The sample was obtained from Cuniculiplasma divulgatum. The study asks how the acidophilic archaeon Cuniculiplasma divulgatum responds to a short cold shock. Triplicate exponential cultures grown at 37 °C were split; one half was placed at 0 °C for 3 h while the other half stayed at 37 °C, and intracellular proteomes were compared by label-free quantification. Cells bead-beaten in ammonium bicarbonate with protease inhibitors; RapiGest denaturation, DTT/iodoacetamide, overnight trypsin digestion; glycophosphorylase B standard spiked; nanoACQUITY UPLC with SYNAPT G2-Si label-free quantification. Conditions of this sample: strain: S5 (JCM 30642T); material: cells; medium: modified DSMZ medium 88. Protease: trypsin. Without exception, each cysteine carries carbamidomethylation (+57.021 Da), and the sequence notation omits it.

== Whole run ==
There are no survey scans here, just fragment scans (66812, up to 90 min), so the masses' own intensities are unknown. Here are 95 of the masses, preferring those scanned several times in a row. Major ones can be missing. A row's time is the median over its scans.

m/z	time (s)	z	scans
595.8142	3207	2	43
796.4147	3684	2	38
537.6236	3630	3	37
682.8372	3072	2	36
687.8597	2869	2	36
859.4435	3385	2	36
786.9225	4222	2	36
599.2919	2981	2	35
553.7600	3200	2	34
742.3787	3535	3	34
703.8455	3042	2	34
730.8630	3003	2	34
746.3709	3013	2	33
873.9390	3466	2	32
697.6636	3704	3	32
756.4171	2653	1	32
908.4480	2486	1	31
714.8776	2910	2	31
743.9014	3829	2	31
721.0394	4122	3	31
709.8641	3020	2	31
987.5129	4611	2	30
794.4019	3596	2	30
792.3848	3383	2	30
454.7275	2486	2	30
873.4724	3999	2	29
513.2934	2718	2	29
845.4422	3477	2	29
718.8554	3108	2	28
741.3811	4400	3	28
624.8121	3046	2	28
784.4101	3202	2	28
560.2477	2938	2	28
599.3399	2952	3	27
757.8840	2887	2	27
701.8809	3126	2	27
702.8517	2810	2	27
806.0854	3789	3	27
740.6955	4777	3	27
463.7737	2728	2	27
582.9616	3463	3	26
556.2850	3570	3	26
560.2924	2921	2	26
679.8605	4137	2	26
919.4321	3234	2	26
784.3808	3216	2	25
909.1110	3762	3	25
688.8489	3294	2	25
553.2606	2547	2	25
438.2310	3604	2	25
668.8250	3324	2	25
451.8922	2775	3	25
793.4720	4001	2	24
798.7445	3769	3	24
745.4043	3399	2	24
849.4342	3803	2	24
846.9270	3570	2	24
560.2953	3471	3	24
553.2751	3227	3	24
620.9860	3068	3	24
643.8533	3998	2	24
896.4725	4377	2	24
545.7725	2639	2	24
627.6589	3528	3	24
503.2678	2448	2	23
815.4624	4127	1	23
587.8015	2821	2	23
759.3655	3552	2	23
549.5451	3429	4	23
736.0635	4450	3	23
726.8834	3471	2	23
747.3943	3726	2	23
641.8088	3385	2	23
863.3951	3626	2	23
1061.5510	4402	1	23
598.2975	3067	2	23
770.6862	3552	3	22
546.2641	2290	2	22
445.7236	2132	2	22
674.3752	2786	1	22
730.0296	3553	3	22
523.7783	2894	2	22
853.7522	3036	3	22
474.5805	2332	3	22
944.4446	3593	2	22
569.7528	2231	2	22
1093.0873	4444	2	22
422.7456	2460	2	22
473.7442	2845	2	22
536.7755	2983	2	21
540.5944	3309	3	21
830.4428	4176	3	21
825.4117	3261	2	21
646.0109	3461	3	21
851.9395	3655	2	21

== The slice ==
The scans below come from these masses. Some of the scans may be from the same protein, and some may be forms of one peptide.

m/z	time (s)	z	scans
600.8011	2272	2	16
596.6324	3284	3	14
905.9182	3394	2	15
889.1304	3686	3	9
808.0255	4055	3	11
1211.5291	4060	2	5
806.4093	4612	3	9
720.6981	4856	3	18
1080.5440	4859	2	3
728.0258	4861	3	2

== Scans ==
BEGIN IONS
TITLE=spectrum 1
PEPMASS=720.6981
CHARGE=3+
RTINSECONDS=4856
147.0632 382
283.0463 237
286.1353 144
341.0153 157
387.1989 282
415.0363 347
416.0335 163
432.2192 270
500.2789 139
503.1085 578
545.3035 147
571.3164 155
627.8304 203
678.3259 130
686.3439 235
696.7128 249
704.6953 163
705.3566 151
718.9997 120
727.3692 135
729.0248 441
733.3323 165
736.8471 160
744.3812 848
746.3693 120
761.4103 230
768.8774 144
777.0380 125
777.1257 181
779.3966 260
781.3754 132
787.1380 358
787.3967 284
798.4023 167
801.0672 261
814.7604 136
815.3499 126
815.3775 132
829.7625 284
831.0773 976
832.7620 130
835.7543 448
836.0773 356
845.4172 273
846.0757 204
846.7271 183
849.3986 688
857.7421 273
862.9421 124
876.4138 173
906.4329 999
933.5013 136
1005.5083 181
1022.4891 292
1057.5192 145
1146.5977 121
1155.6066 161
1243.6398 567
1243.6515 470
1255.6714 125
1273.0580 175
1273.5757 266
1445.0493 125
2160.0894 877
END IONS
Putative peptide: ESELQEVVQLVGYDALPDR
Reliability: probable
Marked peaks:
387.1989  y3
500.2789  y4
571.3164  y5
686.3439  y6
815.3775  b7
849.3986  y7
906.4329  y8
1005.5083  y9
1155.6066  b10
2160.0894  parent

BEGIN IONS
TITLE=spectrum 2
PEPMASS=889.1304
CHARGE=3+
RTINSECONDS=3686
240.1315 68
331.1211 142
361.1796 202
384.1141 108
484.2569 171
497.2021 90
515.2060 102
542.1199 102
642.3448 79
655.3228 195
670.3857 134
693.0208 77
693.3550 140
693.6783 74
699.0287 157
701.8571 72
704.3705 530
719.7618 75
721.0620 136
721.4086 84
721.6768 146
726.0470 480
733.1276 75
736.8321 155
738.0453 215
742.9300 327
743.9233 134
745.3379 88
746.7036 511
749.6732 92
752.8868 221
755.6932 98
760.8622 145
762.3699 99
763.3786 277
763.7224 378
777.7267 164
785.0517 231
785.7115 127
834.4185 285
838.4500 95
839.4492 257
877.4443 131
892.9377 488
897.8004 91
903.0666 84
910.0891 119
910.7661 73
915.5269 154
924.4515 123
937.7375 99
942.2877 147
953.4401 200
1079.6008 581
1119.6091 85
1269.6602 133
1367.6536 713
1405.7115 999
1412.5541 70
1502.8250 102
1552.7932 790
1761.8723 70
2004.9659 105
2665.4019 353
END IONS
Putative peptide: NGSITIVGAVSPPGGDISEPVSQNTLR
Reliability: uncertain
Marked peaks:
877.4443  y17^2+
1405.7115  b16-17

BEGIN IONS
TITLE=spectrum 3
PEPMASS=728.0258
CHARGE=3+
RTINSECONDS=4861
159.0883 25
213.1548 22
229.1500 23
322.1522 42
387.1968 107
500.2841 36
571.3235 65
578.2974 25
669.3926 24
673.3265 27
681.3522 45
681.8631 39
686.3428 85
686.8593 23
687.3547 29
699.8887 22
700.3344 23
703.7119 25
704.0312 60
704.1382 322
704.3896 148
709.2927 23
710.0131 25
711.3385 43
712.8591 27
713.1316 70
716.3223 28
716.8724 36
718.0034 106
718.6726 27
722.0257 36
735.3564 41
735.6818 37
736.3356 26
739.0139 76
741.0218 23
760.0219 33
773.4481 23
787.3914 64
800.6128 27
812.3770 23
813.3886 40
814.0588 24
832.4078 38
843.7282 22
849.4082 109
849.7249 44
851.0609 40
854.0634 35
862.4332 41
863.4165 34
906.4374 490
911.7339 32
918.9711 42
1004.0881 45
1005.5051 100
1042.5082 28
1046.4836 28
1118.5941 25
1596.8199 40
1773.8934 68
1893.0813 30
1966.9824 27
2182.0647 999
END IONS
Against scan 1, this peptide measures about 21.98 Da heavier. Recurring here: that scan's y3, y4, y5, y6, y7, y8 and y9.
Putative peptide: ESELQEVVQLVGYDALPDR + a sodium ion in place of a proton (+21.982 Da) (site open)
Reliability: probable
Marked peaks:
387.1968  y3
500.2841  y4
571.3235  y5
686.3428  y6
722.0257  parent-18^3+
849.4082  y7
862.4332  y15^2+
906.4374  y8
918.9711  y16^2+
1005.5051  y9
1046.4836  b9-18
1118.5941  y10
2182.0647  parent

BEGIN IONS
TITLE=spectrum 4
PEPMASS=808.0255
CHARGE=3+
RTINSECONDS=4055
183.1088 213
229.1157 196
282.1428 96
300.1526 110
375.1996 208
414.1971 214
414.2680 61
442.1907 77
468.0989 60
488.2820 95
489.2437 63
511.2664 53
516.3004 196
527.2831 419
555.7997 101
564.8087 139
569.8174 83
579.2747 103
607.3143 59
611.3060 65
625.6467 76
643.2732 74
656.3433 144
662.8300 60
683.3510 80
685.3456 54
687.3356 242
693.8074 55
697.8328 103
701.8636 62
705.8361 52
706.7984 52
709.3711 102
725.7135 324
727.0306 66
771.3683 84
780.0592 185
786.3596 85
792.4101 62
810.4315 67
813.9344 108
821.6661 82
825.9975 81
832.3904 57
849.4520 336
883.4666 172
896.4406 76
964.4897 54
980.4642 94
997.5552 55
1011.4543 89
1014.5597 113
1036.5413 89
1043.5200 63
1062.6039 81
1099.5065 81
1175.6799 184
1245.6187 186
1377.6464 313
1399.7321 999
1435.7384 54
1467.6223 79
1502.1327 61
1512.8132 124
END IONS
Putative peptide: EDYLQQSAFDDVDQFCSLNK
Reliability: uncertain
Marked peaks:
896.4406  y7
1011.4543  y8

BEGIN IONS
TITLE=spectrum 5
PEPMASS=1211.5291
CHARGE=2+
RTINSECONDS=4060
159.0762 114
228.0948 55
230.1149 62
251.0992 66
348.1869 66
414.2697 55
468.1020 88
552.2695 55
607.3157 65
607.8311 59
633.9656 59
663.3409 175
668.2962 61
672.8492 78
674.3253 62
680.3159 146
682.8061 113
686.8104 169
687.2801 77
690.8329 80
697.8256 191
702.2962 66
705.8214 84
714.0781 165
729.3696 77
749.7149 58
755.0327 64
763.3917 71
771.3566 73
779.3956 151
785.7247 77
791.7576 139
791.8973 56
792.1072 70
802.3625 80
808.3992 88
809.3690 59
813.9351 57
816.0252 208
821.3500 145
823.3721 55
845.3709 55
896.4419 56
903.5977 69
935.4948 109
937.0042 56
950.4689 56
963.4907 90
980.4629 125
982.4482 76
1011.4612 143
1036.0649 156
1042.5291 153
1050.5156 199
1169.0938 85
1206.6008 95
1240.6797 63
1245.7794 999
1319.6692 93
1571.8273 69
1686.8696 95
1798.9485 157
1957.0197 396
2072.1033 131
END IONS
Putative peptide: EDYLQQSAFDDVDQFCSLNK
Reliability: uncertain
Marked peaks:
823.3721  y14^2+
896.4419  y7
1011.4612  y8

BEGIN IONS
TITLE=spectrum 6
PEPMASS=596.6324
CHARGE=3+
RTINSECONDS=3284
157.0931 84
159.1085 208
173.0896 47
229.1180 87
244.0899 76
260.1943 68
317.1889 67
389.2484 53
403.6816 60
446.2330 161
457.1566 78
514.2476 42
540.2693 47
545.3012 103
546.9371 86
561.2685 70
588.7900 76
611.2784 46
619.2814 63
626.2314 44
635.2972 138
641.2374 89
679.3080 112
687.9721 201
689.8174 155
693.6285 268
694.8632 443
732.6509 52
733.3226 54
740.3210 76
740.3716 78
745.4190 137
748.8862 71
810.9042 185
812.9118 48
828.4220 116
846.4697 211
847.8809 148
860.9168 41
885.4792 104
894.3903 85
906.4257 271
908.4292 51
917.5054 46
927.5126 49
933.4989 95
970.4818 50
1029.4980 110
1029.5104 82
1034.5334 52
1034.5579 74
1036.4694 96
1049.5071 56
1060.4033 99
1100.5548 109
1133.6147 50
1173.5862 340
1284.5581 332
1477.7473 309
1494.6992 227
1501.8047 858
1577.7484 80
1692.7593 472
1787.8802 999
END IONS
Putative peptide: YFNETVTSIDSDLKR
Reliability: probable
Marked peaks:
812.9118  y14^2+
846.4697  y7
933.4989  y8
1133.6147  y10
1477.7473  y13
1787.8802  parent

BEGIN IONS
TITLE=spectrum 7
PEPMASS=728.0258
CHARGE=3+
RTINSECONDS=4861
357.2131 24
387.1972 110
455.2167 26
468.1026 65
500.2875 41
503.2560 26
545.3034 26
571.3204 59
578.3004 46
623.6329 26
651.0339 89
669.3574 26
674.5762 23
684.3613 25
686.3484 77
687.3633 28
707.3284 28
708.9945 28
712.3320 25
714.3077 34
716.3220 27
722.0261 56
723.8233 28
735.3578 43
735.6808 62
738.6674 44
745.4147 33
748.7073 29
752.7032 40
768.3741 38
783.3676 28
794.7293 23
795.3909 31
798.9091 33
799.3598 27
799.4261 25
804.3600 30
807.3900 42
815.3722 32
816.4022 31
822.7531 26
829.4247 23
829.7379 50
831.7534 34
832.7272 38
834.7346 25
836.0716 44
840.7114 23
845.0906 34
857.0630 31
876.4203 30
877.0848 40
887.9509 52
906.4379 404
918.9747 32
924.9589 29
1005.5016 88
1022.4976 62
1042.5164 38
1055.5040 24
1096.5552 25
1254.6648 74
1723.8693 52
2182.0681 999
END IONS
Same neutral mass and time as scan 3, whose y3, y4, y5, y6, y8, y9 and y16^2+ are here too. So this is probably the same peptide, though this scan can't settle it alone.
Putative peptide: none found

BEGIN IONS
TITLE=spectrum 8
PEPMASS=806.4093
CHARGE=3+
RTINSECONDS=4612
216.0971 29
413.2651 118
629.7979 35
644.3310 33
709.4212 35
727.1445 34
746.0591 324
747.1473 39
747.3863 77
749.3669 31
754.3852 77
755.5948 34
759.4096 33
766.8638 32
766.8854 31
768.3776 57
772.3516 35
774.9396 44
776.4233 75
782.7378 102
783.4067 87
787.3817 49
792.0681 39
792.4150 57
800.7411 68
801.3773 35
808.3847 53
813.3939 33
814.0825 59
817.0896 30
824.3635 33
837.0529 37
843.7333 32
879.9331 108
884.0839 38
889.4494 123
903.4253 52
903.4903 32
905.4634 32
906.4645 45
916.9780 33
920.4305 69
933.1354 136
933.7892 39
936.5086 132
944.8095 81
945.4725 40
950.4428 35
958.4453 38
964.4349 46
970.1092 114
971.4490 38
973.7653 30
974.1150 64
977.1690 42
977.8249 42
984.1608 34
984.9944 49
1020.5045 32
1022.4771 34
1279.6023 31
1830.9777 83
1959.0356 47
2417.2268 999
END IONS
Putative peptide: ESELQEVVQLVGYDALPDREK
Reliability: uncertain
Marked peaks:
644.3310  y5
800.7411  parent-17^3+
1830.9777  y16
1959.0356  y17
2417.2268  parent

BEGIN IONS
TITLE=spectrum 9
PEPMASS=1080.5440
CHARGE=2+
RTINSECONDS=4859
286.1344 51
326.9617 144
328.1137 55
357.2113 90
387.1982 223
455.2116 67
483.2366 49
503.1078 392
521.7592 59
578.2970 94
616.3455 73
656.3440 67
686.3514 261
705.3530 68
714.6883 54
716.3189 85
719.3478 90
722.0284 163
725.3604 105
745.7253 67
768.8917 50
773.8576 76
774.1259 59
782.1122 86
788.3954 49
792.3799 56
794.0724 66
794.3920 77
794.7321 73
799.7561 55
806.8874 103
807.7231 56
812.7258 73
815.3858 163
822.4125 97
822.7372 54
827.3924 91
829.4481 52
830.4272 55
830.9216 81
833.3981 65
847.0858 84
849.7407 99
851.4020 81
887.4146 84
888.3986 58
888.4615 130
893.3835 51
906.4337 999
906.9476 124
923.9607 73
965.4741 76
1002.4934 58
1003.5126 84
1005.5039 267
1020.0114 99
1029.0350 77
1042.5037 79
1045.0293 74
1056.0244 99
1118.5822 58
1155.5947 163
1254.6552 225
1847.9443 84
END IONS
The same neutral mass as scan 1, in a different charge state and at about the same time. Recurring here: scan 1's b7, b10, y3, y6, y8 and y9.
Putative peptide: ESELQEVVQLVGYDALPDR
Reliability: probable
Marked peaks:
328.1137  b3-18
387.1982  y3
686.3514  y6
716.3189  b6
815.3858  b7
906.4337  y8
1005.5039  y9
1042.5037  b9
1118.5822  y10
1155.5947  b10
1254.6552  b11

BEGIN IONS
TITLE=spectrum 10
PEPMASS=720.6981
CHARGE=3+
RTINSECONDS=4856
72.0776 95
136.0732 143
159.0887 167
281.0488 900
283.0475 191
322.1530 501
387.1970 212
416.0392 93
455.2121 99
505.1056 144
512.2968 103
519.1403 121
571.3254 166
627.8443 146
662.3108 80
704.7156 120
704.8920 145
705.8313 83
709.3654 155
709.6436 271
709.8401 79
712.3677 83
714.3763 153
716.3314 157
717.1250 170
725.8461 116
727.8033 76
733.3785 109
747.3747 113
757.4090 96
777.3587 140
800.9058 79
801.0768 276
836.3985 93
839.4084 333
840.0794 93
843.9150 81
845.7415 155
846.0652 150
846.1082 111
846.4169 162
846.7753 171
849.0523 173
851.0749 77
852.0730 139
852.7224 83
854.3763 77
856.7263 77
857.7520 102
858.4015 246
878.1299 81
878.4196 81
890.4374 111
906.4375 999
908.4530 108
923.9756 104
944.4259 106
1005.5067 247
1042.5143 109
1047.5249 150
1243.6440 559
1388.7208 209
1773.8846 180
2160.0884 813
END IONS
The same precursor as scan 1 and at about the same time. Recurring here: that scan's y3, y5, y8 and y9.
Putative peptide: ESELQEVVQLVGYDALPDR
Reliability: probable
Marked peaks:
136.0732  Imm-Y
387.1970  y3
571.3254  y5
714.3763  y13-17^2+
906.4375  y8
1005.5067  y9
1042.5143  b9
1773.8846  b16
2160.0884  parent

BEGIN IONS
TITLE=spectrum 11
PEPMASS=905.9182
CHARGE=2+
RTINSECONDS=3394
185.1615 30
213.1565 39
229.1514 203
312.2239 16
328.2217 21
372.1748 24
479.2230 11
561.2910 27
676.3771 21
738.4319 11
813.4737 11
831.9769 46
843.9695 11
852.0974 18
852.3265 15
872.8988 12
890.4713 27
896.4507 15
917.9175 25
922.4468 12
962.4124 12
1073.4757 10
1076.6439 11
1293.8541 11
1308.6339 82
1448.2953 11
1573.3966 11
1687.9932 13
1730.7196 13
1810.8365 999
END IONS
Putative peptide: LEEMPGEEGYPAYLGR
Reliability: probable
Marked peaks:
372.1748  b3
676.3771  y6
896.4507  y8
1308.6339  y12
1810.8365  parent

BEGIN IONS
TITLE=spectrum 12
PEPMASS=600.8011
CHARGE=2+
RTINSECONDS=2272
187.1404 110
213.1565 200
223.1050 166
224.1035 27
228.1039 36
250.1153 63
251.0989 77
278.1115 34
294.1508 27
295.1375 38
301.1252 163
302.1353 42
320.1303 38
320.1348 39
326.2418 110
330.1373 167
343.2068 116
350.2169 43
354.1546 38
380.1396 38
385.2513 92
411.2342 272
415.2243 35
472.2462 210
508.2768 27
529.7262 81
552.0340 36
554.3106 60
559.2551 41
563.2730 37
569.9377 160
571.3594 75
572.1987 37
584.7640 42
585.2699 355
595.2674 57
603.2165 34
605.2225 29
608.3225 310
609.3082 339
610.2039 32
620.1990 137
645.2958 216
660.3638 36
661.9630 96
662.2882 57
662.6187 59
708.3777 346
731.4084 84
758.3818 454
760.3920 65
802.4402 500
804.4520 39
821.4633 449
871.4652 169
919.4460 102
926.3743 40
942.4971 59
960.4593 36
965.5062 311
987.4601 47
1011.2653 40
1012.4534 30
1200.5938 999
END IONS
Putative peptide: SGNAIISGNPDR
Reliability: probable
Marked peaks:
330.1373  b4
645.2958  y6
758.3818  y7
871.4652  y8
942.4971  y9
1200.5938  parent

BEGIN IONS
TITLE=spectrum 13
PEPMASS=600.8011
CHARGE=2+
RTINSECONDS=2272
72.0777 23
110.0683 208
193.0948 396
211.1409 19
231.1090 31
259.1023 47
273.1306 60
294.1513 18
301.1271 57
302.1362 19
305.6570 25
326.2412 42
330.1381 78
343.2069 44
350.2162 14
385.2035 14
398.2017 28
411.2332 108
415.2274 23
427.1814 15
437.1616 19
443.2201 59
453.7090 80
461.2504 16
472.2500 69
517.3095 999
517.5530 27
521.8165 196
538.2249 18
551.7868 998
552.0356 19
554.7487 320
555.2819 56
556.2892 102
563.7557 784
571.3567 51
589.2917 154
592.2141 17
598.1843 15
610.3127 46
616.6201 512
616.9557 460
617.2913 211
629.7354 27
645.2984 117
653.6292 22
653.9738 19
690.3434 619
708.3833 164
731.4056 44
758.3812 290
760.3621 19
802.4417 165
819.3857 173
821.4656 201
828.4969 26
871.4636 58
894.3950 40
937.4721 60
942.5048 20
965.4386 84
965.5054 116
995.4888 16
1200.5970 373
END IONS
Same precursor as scan 12 and at about the same time. The peaks in common include that scan's b4, y6, y7, y8 and y9.
Putative peptide: SGNAIISGNPDR
Reliability: probable
Marked peaks:
231.1090  a3
259.1023  b3
330.1381  b4
415.2274  a5
443.2201  b5
645.2984  y6
758.3812  y7
871.4636  y8
942.5048  y9
1200.5970  parent

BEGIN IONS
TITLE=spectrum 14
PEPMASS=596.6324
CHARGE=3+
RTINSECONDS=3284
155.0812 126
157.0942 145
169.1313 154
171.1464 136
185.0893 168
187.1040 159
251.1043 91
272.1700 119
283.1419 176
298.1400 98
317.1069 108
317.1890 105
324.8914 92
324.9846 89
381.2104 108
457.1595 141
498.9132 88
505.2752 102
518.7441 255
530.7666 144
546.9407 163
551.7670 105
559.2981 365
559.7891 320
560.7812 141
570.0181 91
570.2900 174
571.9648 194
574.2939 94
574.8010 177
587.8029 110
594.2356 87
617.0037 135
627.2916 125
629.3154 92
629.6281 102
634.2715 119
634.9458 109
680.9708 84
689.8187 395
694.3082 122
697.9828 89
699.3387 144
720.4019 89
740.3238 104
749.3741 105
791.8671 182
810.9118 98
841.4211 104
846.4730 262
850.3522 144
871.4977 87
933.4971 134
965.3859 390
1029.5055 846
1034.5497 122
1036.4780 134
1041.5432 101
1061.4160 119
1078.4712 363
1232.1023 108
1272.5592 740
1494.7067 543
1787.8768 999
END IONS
Putative peptide: YFNETVTSIDSDLKR
Reliability: uncertain
Marked peaks:
283.1419  a2
846.4730  y7
933.4971  y8
1034.5497  y9
1787.8768  parent

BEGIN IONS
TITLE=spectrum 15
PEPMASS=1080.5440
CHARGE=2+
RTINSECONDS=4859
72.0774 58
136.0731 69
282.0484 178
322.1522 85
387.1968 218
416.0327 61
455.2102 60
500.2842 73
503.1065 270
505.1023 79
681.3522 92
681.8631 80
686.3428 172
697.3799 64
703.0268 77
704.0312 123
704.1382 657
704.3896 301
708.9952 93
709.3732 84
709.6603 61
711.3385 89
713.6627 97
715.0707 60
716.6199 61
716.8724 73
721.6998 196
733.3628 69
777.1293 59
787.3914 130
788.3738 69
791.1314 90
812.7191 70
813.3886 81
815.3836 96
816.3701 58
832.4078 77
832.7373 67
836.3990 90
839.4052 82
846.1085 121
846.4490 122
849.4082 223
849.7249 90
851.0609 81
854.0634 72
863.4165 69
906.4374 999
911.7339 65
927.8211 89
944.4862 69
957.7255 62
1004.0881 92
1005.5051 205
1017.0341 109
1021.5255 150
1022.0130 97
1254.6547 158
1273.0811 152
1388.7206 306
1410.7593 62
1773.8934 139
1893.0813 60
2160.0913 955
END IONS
The same precursor as scan 9 and at about the same time. The peaks in common include that scan's b7, b11, y3, y6, y8 and y9.
Putative peptide: ESELQEVVQLVGYDALPDR
Reliability: probable
Marked peaks:
136.0731  Imm-Y
387.1968  y3
500.2842  y4
686.3428  y6
815.3836  b7
849.4082  y7
906.4374  y8
1005.5051  y9
1254.6547  b11
1773.8934  b16
2160.0913  parent

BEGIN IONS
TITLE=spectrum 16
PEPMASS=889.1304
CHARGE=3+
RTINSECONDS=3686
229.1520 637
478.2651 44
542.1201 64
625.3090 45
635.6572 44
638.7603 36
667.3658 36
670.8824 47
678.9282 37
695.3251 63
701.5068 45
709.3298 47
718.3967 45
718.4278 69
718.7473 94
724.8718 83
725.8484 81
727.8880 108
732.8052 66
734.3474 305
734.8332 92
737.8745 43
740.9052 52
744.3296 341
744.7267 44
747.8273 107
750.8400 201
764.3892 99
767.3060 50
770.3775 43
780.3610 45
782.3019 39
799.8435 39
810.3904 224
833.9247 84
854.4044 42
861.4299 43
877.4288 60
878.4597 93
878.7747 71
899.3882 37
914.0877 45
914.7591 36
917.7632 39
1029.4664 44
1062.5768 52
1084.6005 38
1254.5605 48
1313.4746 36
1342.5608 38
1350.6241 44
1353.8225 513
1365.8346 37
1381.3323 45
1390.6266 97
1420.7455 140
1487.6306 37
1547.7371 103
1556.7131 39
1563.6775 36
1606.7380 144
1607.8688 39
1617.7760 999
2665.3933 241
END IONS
Putative peptide: NGSITIVGAVSPPGGDISEPVSQNTLR
Reliability: uncertain
Marked peaks:
667.3658  b7-18
718.3967  y6
833.9247  y16^2+
877.4288  y17^2+
2665.3933  parent

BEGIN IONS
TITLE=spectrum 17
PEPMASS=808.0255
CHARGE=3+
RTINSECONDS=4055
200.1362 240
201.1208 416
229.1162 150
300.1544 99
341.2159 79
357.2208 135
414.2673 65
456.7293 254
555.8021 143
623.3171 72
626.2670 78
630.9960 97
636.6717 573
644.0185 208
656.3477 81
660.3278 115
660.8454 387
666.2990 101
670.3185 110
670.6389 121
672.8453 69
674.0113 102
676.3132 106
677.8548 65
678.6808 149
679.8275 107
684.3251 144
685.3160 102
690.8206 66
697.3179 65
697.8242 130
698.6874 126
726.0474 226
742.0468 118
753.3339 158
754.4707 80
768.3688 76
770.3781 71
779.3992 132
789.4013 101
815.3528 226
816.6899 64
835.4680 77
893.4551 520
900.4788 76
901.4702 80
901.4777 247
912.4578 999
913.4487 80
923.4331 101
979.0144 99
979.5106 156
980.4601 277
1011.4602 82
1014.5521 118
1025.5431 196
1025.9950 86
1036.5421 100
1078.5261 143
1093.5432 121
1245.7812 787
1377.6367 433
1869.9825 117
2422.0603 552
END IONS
Putative peptide: EDYLQQSAFDDVDQFCSLNK
Reliability: uncertain
Marked peaks:
768.3688  y6
1011.4602  y8
2422.0603  parent

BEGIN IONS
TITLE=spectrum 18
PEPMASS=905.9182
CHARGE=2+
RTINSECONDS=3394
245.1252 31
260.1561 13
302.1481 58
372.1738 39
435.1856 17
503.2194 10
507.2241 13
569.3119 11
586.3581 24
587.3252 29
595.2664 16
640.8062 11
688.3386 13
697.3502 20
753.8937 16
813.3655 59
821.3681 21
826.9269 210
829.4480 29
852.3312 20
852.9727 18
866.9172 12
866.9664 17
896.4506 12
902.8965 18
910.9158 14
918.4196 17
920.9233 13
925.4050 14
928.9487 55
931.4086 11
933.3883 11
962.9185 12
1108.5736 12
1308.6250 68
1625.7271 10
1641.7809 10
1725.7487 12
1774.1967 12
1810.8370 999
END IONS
The same precursor as scan 11 and at about the same time. Recurring here: that scan's b3, y8 and y12.
Putative peptide: LEEMPGEEGYPAYLGR
Reliability: uncertain
Marked peaks:
372.1738  b3
503.2194  b4
896.4506  y8
1308.6250  y12
1810.8370  parent

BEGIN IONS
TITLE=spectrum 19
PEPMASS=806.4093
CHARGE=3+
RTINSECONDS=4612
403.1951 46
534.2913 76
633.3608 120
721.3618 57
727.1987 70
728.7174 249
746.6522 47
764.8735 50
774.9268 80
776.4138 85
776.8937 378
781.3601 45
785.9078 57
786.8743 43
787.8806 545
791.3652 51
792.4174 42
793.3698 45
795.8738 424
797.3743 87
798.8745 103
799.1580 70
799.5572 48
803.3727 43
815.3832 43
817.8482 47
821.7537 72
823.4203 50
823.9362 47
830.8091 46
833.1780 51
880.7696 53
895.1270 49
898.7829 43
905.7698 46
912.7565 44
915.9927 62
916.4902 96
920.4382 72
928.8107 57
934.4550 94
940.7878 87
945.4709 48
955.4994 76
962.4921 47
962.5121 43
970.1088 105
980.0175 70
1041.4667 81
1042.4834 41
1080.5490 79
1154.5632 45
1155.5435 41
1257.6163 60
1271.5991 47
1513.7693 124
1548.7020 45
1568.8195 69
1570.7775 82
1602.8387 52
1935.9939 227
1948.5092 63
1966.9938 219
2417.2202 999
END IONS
Putative peptide: ESELQEVVQLVGYDALPDREK
Reliability: uncertain
Marked peaks:
797.3743  b7-18
815.3832  b7
915.9927  y16^2+
916.4902  y16^2+ isotope
980.0175  y17^2+
1602.8387  y14
2417.2202  parent

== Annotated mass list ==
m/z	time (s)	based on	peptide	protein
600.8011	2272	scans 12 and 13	SGNAIISGNPDR	atpA
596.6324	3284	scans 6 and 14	YFNETVTSIDSDLKR	atpA
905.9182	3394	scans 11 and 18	LEEMPGEEGYPAYLGR	atpA
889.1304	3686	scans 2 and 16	NGSITIVGAVSPPGGDISEPVSQNTLR (uncertain)	atpA, if the peptide is right
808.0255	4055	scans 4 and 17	EDYLQQSAFDDVDQFCSLNK (uncertain)	atpA, if the peptide is right
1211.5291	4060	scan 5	EDYLQQSAFDDVDQFCSLNK (uncertain)	atpA, if the peptide is right
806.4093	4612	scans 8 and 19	ESELQEVVQLVGYDALPDREK (uncertain)	atpA, if the peptide is right
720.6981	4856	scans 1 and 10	ESELQEVVQLVGYDALPDR	atpA
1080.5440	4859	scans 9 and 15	ESELQEVVQLVGYDALPDR	atpA
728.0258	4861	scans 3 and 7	ESELQEVVQLVGYDALPDR, carrying a sodium ion in place of a proton (+21.982 Da) at an undetermined site	atpA

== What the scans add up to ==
- Scans 1, 3, 6, 9, 10, 11, 12, 13 and 15: 4 peptides of A-type ATP synthase subunit A (atpA, A0A1N5S1F9). These scans cover residues 342-357, 366-377, 464-482 and 565-579 of its 584 residues. Scans 2, 4, 5, 8, 14, 16, 17, 18 and 19 may belong here too.